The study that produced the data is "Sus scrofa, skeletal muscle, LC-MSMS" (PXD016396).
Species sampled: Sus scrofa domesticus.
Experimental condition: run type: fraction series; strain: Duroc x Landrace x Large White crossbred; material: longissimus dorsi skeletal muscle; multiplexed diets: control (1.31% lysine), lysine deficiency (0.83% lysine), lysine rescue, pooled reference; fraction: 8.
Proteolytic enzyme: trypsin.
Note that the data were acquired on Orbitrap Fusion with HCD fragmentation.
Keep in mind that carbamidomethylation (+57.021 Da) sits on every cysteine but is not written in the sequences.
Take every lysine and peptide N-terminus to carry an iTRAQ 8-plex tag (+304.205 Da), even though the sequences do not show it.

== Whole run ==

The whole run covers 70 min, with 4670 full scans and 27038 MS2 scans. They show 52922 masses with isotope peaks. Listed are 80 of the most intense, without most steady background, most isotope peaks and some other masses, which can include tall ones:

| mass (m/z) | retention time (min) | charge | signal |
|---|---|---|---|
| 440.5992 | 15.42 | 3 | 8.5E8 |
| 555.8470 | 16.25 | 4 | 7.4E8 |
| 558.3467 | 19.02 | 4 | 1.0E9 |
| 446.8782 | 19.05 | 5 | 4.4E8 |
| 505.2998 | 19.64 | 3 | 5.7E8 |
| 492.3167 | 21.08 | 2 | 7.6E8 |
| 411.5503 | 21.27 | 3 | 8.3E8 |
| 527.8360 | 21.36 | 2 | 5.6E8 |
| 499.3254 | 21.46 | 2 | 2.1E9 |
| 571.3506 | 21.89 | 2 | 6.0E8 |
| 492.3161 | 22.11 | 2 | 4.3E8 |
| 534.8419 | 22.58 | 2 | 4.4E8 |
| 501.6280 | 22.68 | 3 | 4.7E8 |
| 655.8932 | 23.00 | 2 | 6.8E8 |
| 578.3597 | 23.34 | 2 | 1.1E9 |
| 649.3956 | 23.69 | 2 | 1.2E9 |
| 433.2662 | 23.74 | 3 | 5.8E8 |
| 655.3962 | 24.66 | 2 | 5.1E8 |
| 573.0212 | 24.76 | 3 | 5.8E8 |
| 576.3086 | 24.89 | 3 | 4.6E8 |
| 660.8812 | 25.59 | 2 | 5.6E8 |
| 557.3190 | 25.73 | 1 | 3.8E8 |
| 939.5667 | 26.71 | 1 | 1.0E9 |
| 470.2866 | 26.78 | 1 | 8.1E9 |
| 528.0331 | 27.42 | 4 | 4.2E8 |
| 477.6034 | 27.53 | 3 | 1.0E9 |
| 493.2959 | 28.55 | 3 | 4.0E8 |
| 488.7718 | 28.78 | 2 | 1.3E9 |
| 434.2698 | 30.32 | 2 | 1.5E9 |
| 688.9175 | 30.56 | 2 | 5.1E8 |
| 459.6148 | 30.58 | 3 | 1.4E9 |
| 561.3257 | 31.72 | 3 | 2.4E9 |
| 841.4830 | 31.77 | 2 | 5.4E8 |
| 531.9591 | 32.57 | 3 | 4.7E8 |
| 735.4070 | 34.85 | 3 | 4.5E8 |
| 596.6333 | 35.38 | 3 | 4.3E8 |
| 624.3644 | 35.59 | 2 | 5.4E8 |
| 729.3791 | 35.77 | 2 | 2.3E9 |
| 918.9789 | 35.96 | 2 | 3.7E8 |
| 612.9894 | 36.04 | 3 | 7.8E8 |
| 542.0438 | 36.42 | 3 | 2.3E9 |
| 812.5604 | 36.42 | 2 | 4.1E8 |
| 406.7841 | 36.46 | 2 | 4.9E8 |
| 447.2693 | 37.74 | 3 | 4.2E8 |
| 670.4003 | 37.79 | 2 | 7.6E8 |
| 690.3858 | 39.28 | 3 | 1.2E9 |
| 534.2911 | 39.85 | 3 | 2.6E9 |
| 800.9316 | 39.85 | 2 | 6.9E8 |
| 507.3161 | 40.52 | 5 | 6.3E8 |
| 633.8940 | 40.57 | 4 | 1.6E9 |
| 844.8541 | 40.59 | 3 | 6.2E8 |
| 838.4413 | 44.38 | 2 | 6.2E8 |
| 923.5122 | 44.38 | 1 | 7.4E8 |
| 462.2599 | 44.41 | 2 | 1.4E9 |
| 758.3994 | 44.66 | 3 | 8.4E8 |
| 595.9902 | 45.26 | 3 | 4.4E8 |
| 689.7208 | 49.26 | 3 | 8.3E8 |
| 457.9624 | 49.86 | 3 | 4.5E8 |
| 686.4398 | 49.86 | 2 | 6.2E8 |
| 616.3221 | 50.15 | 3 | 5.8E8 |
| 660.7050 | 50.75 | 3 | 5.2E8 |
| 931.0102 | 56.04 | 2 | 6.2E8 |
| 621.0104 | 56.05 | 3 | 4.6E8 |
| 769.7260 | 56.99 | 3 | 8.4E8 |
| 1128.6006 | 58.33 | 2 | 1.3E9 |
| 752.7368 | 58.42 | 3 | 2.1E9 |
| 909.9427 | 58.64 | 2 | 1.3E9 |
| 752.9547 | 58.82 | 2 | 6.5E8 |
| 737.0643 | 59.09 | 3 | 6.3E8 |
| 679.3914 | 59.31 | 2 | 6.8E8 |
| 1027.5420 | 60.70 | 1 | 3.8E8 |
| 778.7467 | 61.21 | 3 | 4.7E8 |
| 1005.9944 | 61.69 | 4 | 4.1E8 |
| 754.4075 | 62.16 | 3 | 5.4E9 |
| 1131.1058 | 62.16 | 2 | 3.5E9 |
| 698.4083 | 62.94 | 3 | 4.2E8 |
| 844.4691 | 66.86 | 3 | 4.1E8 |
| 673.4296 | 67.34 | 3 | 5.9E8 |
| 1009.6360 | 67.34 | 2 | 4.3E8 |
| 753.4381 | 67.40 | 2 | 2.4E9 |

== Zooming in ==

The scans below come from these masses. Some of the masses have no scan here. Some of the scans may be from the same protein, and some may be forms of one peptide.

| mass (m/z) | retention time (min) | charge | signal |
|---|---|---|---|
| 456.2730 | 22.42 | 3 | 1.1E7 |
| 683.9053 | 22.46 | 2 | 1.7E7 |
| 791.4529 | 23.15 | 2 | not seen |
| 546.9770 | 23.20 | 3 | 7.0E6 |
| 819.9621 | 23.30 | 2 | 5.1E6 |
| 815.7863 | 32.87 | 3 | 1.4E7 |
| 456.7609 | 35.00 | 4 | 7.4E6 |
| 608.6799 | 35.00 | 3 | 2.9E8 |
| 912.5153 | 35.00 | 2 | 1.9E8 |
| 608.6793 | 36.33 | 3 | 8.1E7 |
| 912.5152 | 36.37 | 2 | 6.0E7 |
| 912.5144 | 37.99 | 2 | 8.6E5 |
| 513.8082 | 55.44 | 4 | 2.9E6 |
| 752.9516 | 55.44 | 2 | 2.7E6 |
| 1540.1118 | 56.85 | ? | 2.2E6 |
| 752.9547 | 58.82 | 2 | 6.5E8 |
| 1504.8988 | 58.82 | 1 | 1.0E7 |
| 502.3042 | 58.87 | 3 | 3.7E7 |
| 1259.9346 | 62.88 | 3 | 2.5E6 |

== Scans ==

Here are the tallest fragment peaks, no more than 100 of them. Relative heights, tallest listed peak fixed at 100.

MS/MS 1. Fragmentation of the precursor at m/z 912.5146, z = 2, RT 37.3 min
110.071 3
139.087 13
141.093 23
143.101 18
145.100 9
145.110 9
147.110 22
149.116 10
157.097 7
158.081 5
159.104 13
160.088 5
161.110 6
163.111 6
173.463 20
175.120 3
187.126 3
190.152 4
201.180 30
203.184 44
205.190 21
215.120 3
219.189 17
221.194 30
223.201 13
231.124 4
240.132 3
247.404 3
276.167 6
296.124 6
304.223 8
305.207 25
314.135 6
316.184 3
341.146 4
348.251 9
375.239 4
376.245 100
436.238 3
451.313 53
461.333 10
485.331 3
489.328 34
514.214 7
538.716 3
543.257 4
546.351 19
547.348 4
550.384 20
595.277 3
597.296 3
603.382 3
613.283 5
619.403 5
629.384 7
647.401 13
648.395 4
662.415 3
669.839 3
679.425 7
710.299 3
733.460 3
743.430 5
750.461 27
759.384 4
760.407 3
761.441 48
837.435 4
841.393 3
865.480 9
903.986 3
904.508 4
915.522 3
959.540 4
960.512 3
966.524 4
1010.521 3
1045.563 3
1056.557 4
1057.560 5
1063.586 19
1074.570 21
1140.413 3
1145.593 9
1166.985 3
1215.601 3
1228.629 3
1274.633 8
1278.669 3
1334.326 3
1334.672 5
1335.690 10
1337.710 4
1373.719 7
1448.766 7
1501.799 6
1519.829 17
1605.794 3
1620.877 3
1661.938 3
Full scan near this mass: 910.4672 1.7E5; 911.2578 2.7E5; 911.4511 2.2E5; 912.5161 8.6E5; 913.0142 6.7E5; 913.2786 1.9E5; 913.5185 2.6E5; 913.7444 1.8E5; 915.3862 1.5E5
Annotated peaks: y1 +K 451.313, y2 +V 550.384, y3 +E 679.425, y4 +A 750.461, y5 +N(+0.98) 865.480, y6 +T 966.524, y7 +P 1063.586, y9 +TN 1278.669, y10 +G 1335.690, y11 +L 1448.766, b1 +A 376.245, b2 +L 489.328, b3 +G 546.351, b4 +T 647.401, b5 +N 761.441, b7 +PT 959.540, b8 +N(+0.98) 1074.570, b9 +A 1145.593, b10 +E 1274.633, b11 +V 1373.719, y7-H2O 1045.563, b4-H2O 629.384, b5-H2O 743.430, b8-H2O 1056.557, b8-NH3 1057.560, a1 348.251, a2 461.333, a4 619.403, precursor-NH3²⁺ 903.986, PTN(+0.98)AE internal 514.214
Candidates, best first:
#1 ALGTNPTN(+0.98)AEVK	99%
From: Myosin light chain 1/3, skeletal muscle isoform (A0A8D0QDI6)

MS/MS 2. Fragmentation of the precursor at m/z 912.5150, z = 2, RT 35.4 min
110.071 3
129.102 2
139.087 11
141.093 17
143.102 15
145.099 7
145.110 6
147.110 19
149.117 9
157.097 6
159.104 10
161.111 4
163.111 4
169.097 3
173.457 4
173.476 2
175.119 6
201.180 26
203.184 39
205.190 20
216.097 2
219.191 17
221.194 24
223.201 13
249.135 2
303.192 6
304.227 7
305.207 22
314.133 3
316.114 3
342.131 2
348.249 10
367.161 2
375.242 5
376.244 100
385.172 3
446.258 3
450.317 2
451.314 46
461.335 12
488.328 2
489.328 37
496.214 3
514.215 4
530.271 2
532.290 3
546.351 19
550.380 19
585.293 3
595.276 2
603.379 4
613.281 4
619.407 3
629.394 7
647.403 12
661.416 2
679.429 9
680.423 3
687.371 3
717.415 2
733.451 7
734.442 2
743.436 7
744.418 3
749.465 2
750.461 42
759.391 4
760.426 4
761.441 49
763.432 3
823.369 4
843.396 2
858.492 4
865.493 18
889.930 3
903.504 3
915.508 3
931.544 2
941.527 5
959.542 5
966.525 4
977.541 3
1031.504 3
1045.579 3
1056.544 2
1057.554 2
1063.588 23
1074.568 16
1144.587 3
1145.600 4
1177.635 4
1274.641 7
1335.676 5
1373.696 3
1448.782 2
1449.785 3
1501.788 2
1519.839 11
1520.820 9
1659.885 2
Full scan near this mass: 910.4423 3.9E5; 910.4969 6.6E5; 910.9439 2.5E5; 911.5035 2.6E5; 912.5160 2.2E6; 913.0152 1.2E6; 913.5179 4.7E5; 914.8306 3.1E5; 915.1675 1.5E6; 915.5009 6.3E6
Same precursor as scan 1, but 2 min earlier. The peaks in common include scan 1's y2, y3, y4, y5, y6, y7, y10 and y11.
Annotated peaks: y1 +K 451.314, y2 +V 550.380, y3 +E 679.429, y4 +A 750.461, y5 +N(+0.98) 865.493, y6 +T 966.525, y7 +P 1063.588, y7²⁺ 532.290, y8 +N 1177.635, y10 +GT 1335.676, y11 +L 1448.782, b1 +A 376.244, b2 +L 489.328, b3 +G 546.351, b4 +T 647.403, b5 +N 761.441, b6 +P 858.492, b7 +T 959.542, b8 +N(+0.98) 1074.568, b9 +A 1145.600, b10 +E 1274.641, b11 +V 1373.696, y3-H2O 661.416, y7-H2O 1045.579, b4-H2O 629.394, b5-H2O 743.436, b5-NH3 744.418, b7-H2O 941.527, b8-H2O 1056.544, b8-NH3 1057.554, a1 348.249, a2 461.335, a4 619.407, a5 733.451, a7 931.544, precursor-H2O²⁺ 903.504, TN internal 216.097, PTN(+0.98) internal 314.133, N(+0.98)AE internal 316.114, PTN(+0.98)A internal 385.172, PTN(+0.98)AEV internal 613.281, y11+i 1449.785
Candidates, best first:
#1 ALGTNPTN(+0.98)AEVK	99%
From: Myosin light chain 1/3, skeletal muscle isoform (A0A8D0QDI6)

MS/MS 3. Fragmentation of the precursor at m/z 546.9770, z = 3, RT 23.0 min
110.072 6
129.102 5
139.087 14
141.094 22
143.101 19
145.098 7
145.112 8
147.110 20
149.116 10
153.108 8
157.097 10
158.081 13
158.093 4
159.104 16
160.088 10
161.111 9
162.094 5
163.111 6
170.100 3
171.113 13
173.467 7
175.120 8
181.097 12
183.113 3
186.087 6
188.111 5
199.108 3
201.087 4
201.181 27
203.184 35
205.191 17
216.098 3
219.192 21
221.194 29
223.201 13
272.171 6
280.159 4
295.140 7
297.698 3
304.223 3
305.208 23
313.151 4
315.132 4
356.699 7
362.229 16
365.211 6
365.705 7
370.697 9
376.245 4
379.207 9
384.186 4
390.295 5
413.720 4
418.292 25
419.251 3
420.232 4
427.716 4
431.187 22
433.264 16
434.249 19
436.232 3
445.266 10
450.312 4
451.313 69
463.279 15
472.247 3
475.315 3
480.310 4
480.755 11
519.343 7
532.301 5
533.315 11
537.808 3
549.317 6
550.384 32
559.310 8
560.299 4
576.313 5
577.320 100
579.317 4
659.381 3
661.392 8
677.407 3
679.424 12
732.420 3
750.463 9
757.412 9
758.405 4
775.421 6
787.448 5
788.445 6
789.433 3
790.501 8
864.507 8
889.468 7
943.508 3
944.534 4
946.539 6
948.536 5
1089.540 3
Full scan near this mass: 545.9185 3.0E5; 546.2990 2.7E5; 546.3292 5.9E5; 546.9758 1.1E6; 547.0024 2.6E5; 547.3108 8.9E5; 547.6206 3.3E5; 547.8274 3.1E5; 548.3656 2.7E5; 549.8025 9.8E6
Against scan 1, the neutral mass is about 185.11 Da lighter. Recurring here: that scan's y1, y2, y3 and y4. Moved by the same mass: that scan's b8 to 889.468 (b6 here), b10 to 1089.540 (b8 here).
Annotated peaks: y1 +K 451.313, y2 +V 550.384, y3 +E 679.424, y4 +A 750.463, y5 +N 864.507, b1 +G 362.229, b2 +T 463.279, b3 +N 577.320, b5 +PT 775.421, b6 +N 889.468, b8 +AE 1089.540, y6-NH3 948.536, b2-H2O 445.266, b3-H2O 559.310, b3-NH3 560.299, b5-H2O 757.412, b5-NH3 758.405, TNP-H2O internal 295.140, TNP internal 313.151, PTNA internal 384.186, whole tag 305.208
Candidates, best first:
#1 GTNPTNAEVK	99%
From: Myosin light chain 1/3, skeletal muscle isoform (A0A8D0QDI6)

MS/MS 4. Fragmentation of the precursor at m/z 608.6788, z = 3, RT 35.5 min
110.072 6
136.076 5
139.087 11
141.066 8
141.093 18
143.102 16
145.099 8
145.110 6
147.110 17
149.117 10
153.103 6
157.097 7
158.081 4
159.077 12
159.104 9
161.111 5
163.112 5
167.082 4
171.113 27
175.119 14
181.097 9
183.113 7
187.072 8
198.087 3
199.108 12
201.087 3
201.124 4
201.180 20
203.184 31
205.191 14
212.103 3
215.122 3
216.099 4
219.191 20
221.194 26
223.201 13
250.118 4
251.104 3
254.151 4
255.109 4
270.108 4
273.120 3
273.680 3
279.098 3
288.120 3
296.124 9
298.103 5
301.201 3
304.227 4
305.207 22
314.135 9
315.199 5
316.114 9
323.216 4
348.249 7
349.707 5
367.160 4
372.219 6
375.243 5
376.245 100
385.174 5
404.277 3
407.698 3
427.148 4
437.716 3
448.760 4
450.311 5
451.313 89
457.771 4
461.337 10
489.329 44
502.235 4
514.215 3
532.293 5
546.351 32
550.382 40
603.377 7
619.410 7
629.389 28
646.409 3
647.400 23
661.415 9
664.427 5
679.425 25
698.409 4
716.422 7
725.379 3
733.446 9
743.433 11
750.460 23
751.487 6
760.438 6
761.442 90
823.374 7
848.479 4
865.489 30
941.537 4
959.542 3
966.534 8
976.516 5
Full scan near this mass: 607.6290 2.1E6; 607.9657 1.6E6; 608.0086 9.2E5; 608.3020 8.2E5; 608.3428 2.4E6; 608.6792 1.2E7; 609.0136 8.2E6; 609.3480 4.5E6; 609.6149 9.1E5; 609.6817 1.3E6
Same neutral mass as scan 1, at another charge, but 2 min earlier. Recurring here: scan 1's b5, b7, y1, y2, y3, y4, y5 and y6.
Annotated peaks: y1 +K 451.313, y2 +V 550.382, y3 +E 679.425, y4 +A 750.460, y5 +N(+0.98) 865.489, y6 +T 966.534, y7²⁺ +P 532.293, b1 +A 376.245, b2 +L 489.329, b3 +G 546.351, b4 +T 647.400, b5 +N 761.442, b7 +PT 959.542, y3-H2O 661.415, b4-H2O 629.389, b5-H2O 743.433, b7-H2O 941.537, a1 348.249, a2 461.337, a5 733.446, GT-H2O internal 141.066, GT internal 159.077, LG internal 171.113, PT-H2O internal 181.097, N(+0.98)A internal 187.072, TN-H2O internal 198.087, PT internal 199.108, AE internal 201.087, NP internal 212.103, TN internal 216.099, GTN-H2O internal 255.109, TN(+0.98)A-H2O internal 270.108, GTN internal 273.120, TN(+0.98)A internal 288.120, N(+0.98)AE-H2O internal 298.103, N(+0.98)AE internal 316.114
Candidates, best first:
#1 ALGTNPTN(+0.98)AEVK	99%
From: Myosin light chain 1/3, skeletal muscle isoform (A0A8D0QDI6)

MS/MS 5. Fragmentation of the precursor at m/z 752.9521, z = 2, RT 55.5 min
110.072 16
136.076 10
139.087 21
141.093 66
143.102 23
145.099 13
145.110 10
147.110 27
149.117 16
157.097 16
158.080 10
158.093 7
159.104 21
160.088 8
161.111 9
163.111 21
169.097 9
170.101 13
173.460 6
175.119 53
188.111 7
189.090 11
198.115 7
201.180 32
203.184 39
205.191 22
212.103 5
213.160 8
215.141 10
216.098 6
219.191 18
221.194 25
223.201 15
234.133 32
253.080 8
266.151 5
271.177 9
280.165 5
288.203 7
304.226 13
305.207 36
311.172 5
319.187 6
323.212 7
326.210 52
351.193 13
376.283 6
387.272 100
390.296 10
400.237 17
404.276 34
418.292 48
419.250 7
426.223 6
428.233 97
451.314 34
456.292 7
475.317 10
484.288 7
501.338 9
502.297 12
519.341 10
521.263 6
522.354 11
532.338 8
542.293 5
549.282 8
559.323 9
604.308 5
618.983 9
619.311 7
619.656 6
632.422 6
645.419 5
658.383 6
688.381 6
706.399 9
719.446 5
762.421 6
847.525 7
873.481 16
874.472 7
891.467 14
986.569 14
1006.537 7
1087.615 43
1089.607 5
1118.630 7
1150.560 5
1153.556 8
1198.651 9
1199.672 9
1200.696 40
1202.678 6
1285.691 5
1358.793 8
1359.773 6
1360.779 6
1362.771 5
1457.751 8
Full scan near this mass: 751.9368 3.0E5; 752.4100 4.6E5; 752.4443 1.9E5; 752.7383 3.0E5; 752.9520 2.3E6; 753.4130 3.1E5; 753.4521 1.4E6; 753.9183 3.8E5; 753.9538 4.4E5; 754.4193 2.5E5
Annotated peaks: y1 +R 175.119, y2 +L 288.203, y3 +V 387.272, y4 +D 502.297, y5 +G 559.323, y5²⁺ 280.165, y6 +V 658.383, y8 +SQ 873.481, y9 +L 986.569, y10 +T 1087.615, b1 +I 418.292, b2 +T 519.341, b3 +L 632.422, b5 +SQ 847.525, b8 +VGD 1118.630, y1-NH3 158.093, y2-NH3 271.177, y4-H2O 484.288, y5-NH3 542.293, y8-H2O²⁺ 428.233, b2-H2O 501.338, b9-H2O 1199.672, b9-NH3 1200.696, a1 390.296
Candidates, best first:
#1 ITLSQVGDVLR	99%
From: Myosin light chain 1/3, skeletal muscle isoform (A0A8D0QDI6)

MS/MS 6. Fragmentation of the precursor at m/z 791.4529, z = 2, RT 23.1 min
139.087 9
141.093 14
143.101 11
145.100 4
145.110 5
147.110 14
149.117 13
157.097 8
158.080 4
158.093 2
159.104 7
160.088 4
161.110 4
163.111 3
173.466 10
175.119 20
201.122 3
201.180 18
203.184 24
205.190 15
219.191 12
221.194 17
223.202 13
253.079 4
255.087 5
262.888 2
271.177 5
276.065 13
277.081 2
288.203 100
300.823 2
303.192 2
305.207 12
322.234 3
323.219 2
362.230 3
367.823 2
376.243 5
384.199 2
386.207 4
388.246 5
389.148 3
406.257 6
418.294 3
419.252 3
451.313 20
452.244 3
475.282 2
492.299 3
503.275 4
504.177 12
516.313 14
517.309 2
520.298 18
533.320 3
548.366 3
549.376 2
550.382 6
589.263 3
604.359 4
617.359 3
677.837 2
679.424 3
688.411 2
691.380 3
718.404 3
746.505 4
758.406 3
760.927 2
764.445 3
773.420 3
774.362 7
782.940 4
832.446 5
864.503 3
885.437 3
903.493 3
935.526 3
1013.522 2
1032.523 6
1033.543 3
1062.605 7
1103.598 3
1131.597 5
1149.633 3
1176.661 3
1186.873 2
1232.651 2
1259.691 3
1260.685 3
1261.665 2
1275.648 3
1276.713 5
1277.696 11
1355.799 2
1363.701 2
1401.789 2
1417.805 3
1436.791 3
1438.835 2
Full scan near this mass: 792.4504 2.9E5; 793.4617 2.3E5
Relative to scan 3, the neutral mass is about 57.02 Da lighter. The peaks in common include scan 3's y1, y2, y3 and y5. Moved by the same mass: scan 3's b2 to 406.257 (b1 here), b3 to 520.298 (b2 here), b5 to 718.404 (b4 here), b6 to 832.446 (b5 here), b8 to 1032.523 (b7 here).
Annotated peaks: y1 +K 451.313, y2 +V 550.382, y3 +E 679.424, y5 +NA 864.503, y7 +PT 1062.605, y8 +N 1176.661, b1 +T 406.257, b2 +N 520.298, b3 +P 617.359, b4 +T 718.404, b5 +N 832.446, b6 +A 903.493, b7 +E 1032.523, b8 +V 1131.597, b2-NH3 503.275, a2 492.299, a8 1103.598, precursor-NH3²⁺ 782.940
Candidates, best first:
#1 TNPTNAEVK	99%
From: Myosin light chain 1/3, skeletal muscle isoform (A0A8D0QDI6)

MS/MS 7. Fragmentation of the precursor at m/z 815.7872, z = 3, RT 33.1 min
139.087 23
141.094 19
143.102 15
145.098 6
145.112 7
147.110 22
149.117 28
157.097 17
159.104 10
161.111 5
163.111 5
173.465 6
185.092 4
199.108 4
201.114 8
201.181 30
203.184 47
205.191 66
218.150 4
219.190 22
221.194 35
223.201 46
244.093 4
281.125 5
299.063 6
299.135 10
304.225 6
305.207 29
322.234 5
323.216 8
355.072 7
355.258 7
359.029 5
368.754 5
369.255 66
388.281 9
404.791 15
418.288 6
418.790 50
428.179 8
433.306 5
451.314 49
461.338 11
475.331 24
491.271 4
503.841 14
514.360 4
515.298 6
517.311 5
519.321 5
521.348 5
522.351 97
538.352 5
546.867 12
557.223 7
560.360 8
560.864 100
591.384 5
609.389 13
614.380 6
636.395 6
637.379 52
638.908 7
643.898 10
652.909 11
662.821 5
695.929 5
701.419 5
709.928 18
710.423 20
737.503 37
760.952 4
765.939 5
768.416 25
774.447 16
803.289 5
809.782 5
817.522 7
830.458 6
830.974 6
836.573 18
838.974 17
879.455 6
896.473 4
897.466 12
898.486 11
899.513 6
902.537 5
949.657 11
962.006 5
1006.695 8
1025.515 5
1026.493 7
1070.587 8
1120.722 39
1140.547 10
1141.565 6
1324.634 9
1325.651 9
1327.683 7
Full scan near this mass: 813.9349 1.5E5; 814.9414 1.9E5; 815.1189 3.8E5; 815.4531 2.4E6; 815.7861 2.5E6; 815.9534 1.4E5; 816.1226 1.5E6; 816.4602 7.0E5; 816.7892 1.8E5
Annotated peaks: y1 +K 451.314, y2 +A 522.351, y3 +N(+0.98) 637.379, y4 +M 768.416, y5 +E 897.466, y6 +E 1026.493, y7 +N 1140.547, y9 +PS 1324.634, y9²⁺ 662.821, b1 +K 737.503, b1²⁺ 369.255, b2 +V 836.573, b2²⁺ 418.790, b3 +L 949.657, b3²⁺ 475.331, b4 +G 1006.695, b4²⁺ 503.841, b5 +N 1120.722, b5²⁺ 560.864, b6²⁺ +P 609.389, b7²⁺ +S 652.909, b8²⁺ +N 709.928, b9²⁺ +E 774.447, b10²⁺ +E 838.974, b12²⁺ +MN(+0.98) 962.006, y1-H2O 433.306, y5-H2O 879.455, b7-H2O²⁺ 643.898, b8-NH3²⁺ 701.419, b9-NH3²⁺ 765.939, b10-NH3²⁺ 830.458, precursor-NH3³⁺ 809.782, PS-CO internal 157.097, PS internal 185.092, b8²⁺+i 710.423
Candidates, best first:
#1 KVLGNPSNEEMN(+0.98)AK picked at isotope +1	90%
From: Myosin light chain 1/3, skeletal muscle isoform (A0A8D0QDI6)

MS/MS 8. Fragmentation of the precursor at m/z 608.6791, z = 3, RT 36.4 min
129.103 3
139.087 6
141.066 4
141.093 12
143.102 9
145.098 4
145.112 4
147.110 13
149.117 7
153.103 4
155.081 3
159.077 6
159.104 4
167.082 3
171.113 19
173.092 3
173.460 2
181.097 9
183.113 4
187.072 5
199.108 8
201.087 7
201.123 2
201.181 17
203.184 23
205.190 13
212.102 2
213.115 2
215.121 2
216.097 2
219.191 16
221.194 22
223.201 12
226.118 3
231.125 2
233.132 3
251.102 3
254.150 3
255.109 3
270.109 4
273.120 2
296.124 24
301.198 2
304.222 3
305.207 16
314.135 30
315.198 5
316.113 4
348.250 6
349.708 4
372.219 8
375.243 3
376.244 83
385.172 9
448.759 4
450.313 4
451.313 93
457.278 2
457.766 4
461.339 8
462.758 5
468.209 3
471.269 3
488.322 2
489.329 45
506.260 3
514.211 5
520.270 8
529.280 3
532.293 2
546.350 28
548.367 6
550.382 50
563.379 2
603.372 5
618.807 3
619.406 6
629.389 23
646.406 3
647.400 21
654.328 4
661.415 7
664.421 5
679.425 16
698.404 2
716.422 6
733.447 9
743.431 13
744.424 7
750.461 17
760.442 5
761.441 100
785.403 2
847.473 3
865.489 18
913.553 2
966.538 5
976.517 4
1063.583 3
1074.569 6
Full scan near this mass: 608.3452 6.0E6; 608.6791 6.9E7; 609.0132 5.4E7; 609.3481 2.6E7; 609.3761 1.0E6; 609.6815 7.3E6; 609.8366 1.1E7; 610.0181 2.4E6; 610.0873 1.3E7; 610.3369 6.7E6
The same neutral mass as scan 2, in a different charge state. Shared peaks include scan 2's y1, y2, y3, y4, y5, y6, y7 and y7²⁺.
Annotated peaks: y1 +K 451.313, y2 +V 550.382, y3 +E 679.425, y4 +A 750.461, y5 +N(+0.98) 865.489, y6 +T 966.538, y7 +P 1063.583, y7²⁺ 532.293, b1 +A 376.244, b2 +L 489.329, b3 +G 546.350, b4 +T 647.400, b5 +N 761.441, b8 +PTN(+0.98) 1074.569, y3-H2O 661.415, y5-H2O 847.473, b4-H2O 629.389, b5-H2O 743.431, b5-NH3 744.424, a1 348.250, a2 461.339, a4 619.406, a5 733.447, GT-H2O internal 141.066, GT internal 159.077, LG internal 171.113, AE-CO internal 173.092, PT-H2O internal 181.097, N(+0.98)A internal 187.072, PT internal 199.108, AE internal 201.087, NP internal 212.102, TN internal 216.097, PTN(+0.98)-H2O internal 296.124, PTN(+0.98) internal 314.135, N(+0.98)AE internal 316.113, PTN(+0.98)AE internal 514.211
Candidates, best first:
#1 ALGTNPTN(+0.98)AEVK	99%
From: Myosin light chain 1/3, skeletal muscle isoform (A0A8D0QDI6)

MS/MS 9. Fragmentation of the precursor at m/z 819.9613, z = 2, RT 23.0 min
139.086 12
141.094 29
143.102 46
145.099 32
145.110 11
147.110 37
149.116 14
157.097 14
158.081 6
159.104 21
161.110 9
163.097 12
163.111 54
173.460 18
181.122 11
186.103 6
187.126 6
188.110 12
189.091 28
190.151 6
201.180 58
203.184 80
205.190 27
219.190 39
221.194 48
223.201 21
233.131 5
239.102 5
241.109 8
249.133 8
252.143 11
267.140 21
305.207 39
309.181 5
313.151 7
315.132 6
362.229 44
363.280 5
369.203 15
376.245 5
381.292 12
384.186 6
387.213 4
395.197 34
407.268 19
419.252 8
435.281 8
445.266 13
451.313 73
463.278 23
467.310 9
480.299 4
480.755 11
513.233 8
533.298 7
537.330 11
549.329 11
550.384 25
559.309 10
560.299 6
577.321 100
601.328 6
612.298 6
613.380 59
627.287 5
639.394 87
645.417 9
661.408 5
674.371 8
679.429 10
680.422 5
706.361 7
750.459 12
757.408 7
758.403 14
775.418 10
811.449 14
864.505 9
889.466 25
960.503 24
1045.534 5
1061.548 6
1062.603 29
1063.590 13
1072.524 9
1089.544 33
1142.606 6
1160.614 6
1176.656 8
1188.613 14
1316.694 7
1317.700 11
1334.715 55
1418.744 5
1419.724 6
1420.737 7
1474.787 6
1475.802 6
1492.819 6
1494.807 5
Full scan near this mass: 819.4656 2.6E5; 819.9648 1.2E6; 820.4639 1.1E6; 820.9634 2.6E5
The same neutral mass as scan 3, at another charge and at about the same time. Shared peaks include that scan's b5, b6, b8, y1, y2, y3, y4 and y5.
Annotated peaks: y1 +K 451.313, y2 +V 550.384, y3 +E 679.429, y4 +A 750.459, y5 +N 864.505, y7 +PT 1062.603, y8 +N 1176.656, b1 +G 362.229, b2 +T 463.278, b3 +N 577.321, b4 +P 674.371, b5 +T 775.418, b6 +N 889.466, b7 +A 960.503, b8 +E 1089.544, b9 +V 1188.613, y3-H2O 661.408, b2-H2O 445.266, b3-H2O 559.309, b3-NH3 560.299, b5-H2O 757.408, b5-NH3 758.403, b8-NH3 1072.524, a2 435.281, a3 549.329, a8 1061.548, a9 1160.614, precursor-NH3²⁺ 811.449, TNP internal 313.151, PTNA internal 384.186, PTNAEV internal 612.298
Candidates, best first:
#1 GTNPTNAEVK	99%
From: Myosin light chain 1/3, skeletal muscle isoform (A0A8D0QDI6)

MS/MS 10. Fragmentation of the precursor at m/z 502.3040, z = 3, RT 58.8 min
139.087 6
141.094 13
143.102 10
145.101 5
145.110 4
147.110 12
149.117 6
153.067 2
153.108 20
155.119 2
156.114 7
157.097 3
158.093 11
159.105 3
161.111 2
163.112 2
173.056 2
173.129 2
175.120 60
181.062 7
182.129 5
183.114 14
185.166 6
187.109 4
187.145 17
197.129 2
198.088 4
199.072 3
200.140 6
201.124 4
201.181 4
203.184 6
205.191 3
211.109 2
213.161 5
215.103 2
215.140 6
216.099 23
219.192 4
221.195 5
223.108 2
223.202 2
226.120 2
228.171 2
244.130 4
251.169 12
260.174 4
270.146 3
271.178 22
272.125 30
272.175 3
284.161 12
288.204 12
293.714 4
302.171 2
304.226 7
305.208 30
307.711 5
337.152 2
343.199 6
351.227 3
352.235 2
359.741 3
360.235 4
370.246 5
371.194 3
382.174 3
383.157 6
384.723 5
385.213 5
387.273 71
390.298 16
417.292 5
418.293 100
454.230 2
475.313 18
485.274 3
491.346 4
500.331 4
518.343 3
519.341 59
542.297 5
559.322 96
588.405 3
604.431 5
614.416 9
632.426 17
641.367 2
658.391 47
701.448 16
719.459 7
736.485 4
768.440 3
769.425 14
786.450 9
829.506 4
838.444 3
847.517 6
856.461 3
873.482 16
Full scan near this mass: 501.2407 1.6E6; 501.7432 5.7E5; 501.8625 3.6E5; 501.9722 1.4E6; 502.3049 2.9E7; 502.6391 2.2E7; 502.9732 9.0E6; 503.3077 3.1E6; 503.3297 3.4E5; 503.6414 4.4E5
Same neutral mass as scan 5, at another charge, but 3 min later. Shared peaks include scan 5's b3, b5, y1, y2, y3, y5, y6 and y8.
Annotated peaks: y1 +R 175.120, y2 +L 288.204, y3 +V 387.273, y5 +GD 559.322, y6 +V 658.391, y7 +Q 786.450, y8 +S 873.482, b2 +IT 519.341, b3 +L 632.426, b4 +S 719.459, b5 +Q 847.517, y1-NH3 158.093, y2-NH3 271.178, y3-NH3 370.246, y4-NH3 485.274, y5-NH3 542.297, y6-NH3 641.367, y7-H2O 768.440, y7-NH3 769.425, y7-H2O²⁺ 384.723, y7-NH3²⁺ 385.213, y8-NH3 856.461, b3-H2O 614.416, b4-H2O 701.448, b5-H2O 829.506, a2 491.346, a3 604.431, VG internal 157.097, GD internal 173.056, LS-CO internal 173.129, LS-H2O internal 183.114, VL-CO internal 185.166, DV-CO internal 187.109, TL-CO internal 187.145, TL-H2O internal 197.129, SQ-H2O internal 198.088, LS internal 201.124, VL internal 213.161, DV internal 215.103, TL internal 215.140, SQ internal 216.099, VGD internal 272.125, TLS-H2O internal 284.161, TLS internal 302.171, VGDV internal 371.194
Candidates, best first:
#1 ITLSQVGDVLR	99%
From: Myosin light chain 1/3, skeletal muscle isoform (A0A8D0QDI6)

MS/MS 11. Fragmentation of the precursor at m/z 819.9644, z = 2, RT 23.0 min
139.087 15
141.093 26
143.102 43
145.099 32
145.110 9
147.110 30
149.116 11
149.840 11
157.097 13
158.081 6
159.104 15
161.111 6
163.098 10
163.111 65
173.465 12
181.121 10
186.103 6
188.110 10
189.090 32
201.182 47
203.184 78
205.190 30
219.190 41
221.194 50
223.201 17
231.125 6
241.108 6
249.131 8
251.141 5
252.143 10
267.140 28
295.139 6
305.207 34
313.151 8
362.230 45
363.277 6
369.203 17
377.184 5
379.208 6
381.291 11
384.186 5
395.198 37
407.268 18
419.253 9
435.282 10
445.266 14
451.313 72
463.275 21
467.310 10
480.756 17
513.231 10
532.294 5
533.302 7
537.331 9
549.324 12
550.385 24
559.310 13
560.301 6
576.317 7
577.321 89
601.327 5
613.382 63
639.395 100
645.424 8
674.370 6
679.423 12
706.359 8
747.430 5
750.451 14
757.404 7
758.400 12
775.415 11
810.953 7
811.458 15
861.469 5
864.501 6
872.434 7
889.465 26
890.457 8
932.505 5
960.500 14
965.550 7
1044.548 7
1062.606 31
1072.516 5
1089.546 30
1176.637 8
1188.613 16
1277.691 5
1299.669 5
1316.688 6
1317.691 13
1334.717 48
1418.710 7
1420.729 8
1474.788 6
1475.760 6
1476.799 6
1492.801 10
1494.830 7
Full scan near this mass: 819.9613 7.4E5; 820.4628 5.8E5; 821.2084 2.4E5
The same neutral mass as scan 3, at another charge and at about the same time. The peaks in common include scan 3's b5, b6, b8, y1, y2, y3, y4 and y5.
Annotated peaks: y1 +K 451.313, y2 +V 550.385, y3 +E 679.423, y4 +A 750.451, y5 +N 864.501, y6 +T 965.550, y7 +P 1062.606, y8 +N 1176.637, y9 +T 1277.691, b1 +G 362.230, b2 +T 463.275, b3 +N 577.321, b4 +P 674.370, b5 +T 775.415, b6 +N 889.465, b7 +A 960.500, b8 +E 1089.546, b9 +V 1188.613, b2-H2O 445.266, b3-H2O 559.310, b3-NH3 560.301, b5-H2O 757.404, b5-NH3 758.400, b6-NH3 872.434, b8-NH3 1072.516, a2 435.282, a3 549.324, a6 861.469, a7 932.505, precursor-H2O²⁺ 810.953, precursor-NH3²⁺ 811.458, PTNA internal 384.186
Candidates, best first:
#1 GTNPTNAEVK	99%
From: Myosin light chain 1/3, skeletal muscle isoform (A0A8D0QDI6)

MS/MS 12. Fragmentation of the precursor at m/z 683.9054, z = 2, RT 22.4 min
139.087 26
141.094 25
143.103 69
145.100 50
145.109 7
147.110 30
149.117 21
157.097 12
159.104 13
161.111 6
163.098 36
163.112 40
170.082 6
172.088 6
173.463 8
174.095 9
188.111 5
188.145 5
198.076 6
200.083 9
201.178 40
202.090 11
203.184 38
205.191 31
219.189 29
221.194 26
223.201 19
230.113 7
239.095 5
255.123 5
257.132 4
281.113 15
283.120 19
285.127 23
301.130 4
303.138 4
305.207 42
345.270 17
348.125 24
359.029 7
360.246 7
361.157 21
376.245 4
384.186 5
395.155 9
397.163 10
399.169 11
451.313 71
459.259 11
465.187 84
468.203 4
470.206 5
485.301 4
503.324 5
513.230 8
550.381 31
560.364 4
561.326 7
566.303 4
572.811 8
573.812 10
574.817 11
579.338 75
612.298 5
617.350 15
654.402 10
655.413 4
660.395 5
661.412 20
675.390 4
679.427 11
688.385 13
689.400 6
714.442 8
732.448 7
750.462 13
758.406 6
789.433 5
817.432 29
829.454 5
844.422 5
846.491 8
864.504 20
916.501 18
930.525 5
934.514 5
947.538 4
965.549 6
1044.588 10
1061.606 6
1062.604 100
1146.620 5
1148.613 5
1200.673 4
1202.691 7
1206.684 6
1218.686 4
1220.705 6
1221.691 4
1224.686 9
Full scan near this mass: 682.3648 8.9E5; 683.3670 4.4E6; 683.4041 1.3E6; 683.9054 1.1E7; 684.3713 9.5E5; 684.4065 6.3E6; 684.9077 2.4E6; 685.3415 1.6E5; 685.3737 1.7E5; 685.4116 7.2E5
Compared with scan 6, this peptide measures about 215.10 Da lighter. Recurring here: that scan's y1, y2, y3 and y5. Shifted by that mass: scan 6's b5 to 617.350 (b3 here), b6 to 688.385 (b4 here), b7 to 817.432 (b5 here), b8 to 916.501 (b6 here).
Annotated peaks: y1 +K 451.313, y2 +V 550.381, y3 +E 679.427, y4 +A 750.462, y5 +N 864.504, y6 +T 965.549, b3 +PTN 617.350, b4 +A 688.385, b5 +E 817.432, b6 +V 916.501, y3-H2O 661.412, y4-H2O 732.448, y5-H2O 846.491, y6-H2O 947.538, b2-H2O 485.301, a4 660.395, a5 789.433, precursor-NH3²⁺ 675.390
Candidates, best first:
#1 PTNAEVK	99%
From: Myosin light chain 1/3, skeletal muscle isoform (A0A8D0QDI6)

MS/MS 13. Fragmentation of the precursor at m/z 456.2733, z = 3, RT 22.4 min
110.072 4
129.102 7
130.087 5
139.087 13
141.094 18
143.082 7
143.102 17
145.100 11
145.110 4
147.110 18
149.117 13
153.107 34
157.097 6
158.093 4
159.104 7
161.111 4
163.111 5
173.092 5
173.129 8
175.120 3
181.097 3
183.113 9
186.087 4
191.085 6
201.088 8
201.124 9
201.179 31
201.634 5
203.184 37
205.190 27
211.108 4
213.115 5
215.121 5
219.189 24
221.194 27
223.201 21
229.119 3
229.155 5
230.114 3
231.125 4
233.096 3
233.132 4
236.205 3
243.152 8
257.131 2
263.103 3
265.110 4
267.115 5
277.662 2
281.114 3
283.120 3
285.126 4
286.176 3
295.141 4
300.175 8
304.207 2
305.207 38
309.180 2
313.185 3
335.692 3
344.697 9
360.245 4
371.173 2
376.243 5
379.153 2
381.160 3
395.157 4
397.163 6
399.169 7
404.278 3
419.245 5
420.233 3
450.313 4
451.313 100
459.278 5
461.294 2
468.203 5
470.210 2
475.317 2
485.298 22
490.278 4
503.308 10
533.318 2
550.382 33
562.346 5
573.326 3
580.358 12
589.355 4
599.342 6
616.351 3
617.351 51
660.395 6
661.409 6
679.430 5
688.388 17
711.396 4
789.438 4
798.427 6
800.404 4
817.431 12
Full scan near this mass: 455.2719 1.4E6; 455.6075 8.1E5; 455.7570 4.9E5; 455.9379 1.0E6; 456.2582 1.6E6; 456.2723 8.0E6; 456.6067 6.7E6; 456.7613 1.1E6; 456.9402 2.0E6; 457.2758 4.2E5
The same neutral mass as scan 12, in a different charge state and at about the same time. The peaks in common include that scan's b3, b4, b5, y1, y2 and y3.
Annotated peaks: y1 +K 451.313, y2 +V 550.382, y3 +E 679.430, b2 +PT 503.308, b3 +N 617.351, b4 +A 688.388, b5 +E 817.431, y3-H2O 661.409, b2-H2O 485.298, b3-H2O 599.342, b5-NH3 800.404, a2 475.317, a3 589.355, a4 660.395, a5 789.438
Candidates, best first:
#1 PTNAEVK	98%
From: Myosin light chain 1/3, skeletal muscle isoform (A0A8D0QDI6)

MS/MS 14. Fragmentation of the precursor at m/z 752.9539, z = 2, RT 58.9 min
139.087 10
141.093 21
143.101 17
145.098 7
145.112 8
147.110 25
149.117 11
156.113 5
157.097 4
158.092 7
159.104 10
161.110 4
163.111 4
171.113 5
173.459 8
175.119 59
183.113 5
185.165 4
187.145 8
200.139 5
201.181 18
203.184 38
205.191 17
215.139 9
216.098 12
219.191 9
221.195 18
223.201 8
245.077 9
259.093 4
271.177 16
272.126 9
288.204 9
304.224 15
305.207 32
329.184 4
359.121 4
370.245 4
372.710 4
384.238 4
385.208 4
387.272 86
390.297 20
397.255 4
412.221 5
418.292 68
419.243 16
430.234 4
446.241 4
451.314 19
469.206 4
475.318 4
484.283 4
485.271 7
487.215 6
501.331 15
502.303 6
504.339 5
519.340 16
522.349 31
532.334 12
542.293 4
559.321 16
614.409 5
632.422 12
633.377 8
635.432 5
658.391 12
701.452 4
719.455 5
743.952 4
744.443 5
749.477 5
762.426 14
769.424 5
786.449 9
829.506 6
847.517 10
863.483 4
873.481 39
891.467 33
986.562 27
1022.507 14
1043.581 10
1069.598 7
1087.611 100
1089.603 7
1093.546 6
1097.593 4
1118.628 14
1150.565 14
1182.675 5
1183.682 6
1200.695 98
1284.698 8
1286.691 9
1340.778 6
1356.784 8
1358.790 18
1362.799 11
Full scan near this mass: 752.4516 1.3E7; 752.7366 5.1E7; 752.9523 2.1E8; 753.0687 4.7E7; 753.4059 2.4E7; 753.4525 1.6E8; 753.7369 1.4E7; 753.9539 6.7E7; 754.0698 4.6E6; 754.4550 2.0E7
Same neutral mass as scan 10, in a different charge state and at about the same time. The peaks in common include scan 10's b5, y1, y2, y3, y5, y6, y7 and y8.
Annotated peaks: y1 +R 175.119, y2 +L 288.204, y3 +V 387.272, y4 +D 502.303, y5 +G 559.321, y6 +V 658.391, y7 +Q 786.449, y8 +S 873.481, y9 +L 986.562, y10 +T 1087.611, b1 +I 418.292, b2 +T 519.340, b3 +L 632.422, b4 +S 719.455, b5 +Q 847.517, b8 +VGD 1118.628, y1-NH3 158.092, y2-NH3 271.177, y3-NH3 370.245, y4-H2O 484.283, y4-NH3 485.271, y5-NH3 542.293, y7-NH3 769.424, y7-NH3²⁺ 385.208, y10-H2O 1069.598, b2-H2O 501.331, b3-H2O 614.409, b4-H2O 701.452, b5-H2O 829.506, b9-NH3 1200.695, a1 390.297, precursor-H2O²⁺ 743.952, precursor-NH3²⁺ 744.443, VG internal 157.097, TL-CO internal 187.145, TL internal 215.139, SQ internal 216.098, VGD internal 272.126, LSQ internal 329.184
Candidates, best first:
#1 ITLSQVGDVLR	99%
From: Myosin light chain 1/3, skeletal muscle isoform (A0A8D0QDI6)
Likely interfering peptide: NLTEEMAGLDENIAK (3+, m/z 752.73): y4 749.477, b4 762.426, b5 891.467, b6 1022.507, b7 1093.546, b8 1150.565

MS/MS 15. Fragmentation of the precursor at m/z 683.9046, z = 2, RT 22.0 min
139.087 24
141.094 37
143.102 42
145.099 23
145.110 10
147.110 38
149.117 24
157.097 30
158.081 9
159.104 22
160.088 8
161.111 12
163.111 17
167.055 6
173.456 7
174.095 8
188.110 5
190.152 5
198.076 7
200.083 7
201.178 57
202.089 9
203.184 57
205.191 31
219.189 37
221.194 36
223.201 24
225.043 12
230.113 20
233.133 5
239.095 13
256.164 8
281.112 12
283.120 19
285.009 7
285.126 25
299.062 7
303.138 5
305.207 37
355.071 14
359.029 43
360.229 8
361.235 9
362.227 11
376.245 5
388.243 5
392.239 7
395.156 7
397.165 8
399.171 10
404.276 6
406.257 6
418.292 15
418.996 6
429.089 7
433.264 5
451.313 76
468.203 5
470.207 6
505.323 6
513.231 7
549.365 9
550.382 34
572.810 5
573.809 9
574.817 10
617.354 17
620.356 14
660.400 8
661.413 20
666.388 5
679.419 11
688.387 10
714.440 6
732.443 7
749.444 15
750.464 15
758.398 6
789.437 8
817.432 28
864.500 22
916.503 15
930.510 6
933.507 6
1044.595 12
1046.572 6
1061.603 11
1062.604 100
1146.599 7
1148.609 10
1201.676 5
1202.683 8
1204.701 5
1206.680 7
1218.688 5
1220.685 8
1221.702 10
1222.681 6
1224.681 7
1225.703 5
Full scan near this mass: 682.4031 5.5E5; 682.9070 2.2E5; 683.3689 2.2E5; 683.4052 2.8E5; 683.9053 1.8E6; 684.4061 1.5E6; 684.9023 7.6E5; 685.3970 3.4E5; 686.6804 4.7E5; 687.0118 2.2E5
Same precursor as scan 12 and at about the same time. The peaks in common include scan 12's b4, b5, b6, y1, y2, y3, y4 and y5.
Annotated peaks: y1 +K 451.313, y2 +V 550.382, y3 +E 679.419, y4 +A 750.464, y5 +N 864.500, b3 +PTN 617.354, b4 +A 688.387, b5 +E 817.432, b6 +V 916.503, y3-H2O 661.413, y4-H2O 732.443, a5 789.437
Candidates, best first:
#1 PTNAEVK	98%
From: Myosin light chain 1/3, skeletal muscle isoform (A0A8D0QDI6)

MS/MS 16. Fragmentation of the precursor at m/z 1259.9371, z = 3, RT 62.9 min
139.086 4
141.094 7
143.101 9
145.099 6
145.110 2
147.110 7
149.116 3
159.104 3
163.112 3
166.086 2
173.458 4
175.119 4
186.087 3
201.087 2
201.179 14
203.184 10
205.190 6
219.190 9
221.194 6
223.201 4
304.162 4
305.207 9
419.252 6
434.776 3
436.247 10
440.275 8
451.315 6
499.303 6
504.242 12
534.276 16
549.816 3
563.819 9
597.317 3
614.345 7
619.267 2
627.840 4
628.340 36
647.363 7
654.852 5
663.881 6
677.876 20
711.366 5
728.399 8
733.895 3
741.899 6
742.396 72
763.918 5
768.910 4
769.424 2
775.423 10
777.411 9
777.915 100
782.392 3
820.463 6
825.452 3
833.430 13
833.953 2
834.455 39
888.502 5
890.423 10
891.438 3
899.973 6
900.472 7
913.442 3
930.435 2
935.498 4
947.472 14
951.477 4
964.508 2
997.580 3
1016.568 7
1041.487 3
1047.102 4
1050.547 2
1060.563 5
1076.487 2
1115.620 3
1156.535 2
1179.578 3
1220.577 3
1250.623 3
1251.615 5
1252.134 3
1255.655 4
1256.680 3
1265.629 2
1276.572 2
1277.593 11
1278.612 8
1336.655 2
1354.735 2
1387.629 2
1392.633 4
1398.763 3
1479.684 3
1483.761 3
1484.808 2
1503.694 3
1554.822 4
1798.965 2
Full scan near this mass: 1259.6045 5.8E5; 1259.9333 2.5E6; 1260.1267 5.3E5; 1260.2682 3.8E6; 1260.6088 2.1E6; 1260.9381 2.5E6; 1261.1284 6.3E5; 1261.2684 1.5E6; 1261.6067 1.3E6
Annotated peaks: y12 1392.633, b1 +M 436.247, b2²⁺ +K 434.776, b3 +E 997.580, b3²⁺ 499.303, b4²⁺ +E 563.819, b5²⁺ +E 628.340, b6 +V 1354.735, b6²⁺ 677.876, b7²⁺ +E 742.396, b8 +A 1554.822, b8²⁺ 777.915, b9²⁺ +L 834.455, b10 +M 1798.965, b10²⁺ 899.973, b11²⁺ +A 935.498, b17²⁺ 1250.623, y8-H2O 930.435, b7-NH3²⁺ 733.895, b8-H2O²⁺ 768.910, b9-H2O²⁺ 825.452, GQ internal 186.087, EA internal 201.087, b10²⁺+i 900.472
Candidates, best first:
#1 MKEEEVEALMAGQEDSNGCINYEGIISH(+15.99)	65%
From: a variant or close relative of Myosin light chain 1/3, skeletal muscle isoform (A0A8D0QDI6), if the peptide is right

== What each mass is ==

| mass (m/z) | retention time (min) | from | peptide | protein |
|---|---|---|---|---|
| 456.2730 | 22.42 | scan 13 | PTNAEVK | Myosin light chain 1/3, skeletal muscle isoform (A0A8D0QDI6) |
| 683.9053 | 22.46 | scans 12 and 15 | PTNAEVK | Myosin light chain 1/3, skeletal muscle isoform (A0A8D0QDI6) |
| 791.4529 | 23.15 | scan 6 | TNPTNAEVK | Myosin light chain 1/3, skeletal muscle isoform (A0A8D0QDI6) |
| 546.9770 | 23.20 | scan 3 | GTNPTNAEVK | Myosin light chain 1/3, skeletal muscle isoform (A0A8D0QDI6) |
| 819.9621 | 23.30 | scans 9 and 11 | GTNPTNAEVK | Myosin light chain 1/3, skeletal muscle isoform (A0A8D0QDI6) |
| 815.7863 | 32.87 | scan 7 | KVLGNPSNEEMN(+0.98)AK picked at isotope +1 | Myosin light chain 1/3, skeletal muscle isoform (A0A8D0QDI6) |
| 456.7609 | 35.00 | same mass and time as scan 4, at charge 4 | ALGTNPTN(+0.98)AEVK | Myosin light chain 1/3, skeletal muscle isoform (A0A8D0QDI6) |
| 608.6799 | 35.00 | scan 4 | ALGTNPTN(+0.98)AEVK | Myosin light chain 1/3, skeletal muscle isoform (A0A8D0QDI6) |
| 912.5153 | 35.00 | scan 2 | ALGTNPTN(+0.98)AEVK | Myosin light chain 1/3, skeletal muscle isoform (A0A8D0QDI6) |
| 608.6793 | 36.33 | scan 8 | ALGTNPTN(+0.98)AEVK | Myosin light chain 1/3, skeletal muscle isoform (A0A8D0QDI6) |
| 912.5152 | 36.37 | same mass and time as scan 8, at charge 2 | ALGTNPTN(+0.98)AEVK | Myosin light chain 1/3, skeletal muscle isoform (A0A8D0QDI6) |
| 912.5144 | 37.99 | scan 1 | ALGTNPTN(+0.98)AEVK | Myosin light chain 1/3, skeletal muscle isoform (A0A8D0QDI6) |
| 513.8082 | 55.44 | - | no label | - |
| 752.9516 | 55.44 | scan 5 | ITLSQVGDVLR | Myosin light chain 1/3, skeletal muscle isoform (A0A8D0QDI6) |
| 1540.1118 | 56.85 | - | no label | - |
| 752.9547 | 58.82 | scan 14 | ITLSQVGDVLR | Myosin light chain 1/3, skeletal muscle isoform (A0A8D0QDI6) |
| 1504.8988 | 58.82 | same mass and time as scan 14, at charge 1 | ITLSQVGDVLR | Myosin light chain 1/3, skeletal muscle isoform (A0A8D0QDI6) |
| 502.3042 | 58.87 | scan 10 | ITLSQVGDVLR | Myosin light chain 1/3, skeletal muscle isoform (A0A8D0QDI6) |
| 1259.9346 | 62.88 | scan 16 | MKEEEVEALMAGQEDSNGCINYEGIISH(+15.99) (uncertain) | a variant or close relative of Myosin light chain 1/3, skeletal muscle isoform (A0A8D0QDI6), if the peptide is right |

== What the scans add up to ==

- Scans 1, 2, 3, 4, 5, 6, 7, 8, 9, 10, 11, 12, 13, 14 and 15: 6 peptides of Myosin light chain 1/3, skeletal muscle isoform (A0A8D0QDI6). These scans cover residues 73-109 of its 197 residues. Scan 16 may belong here too.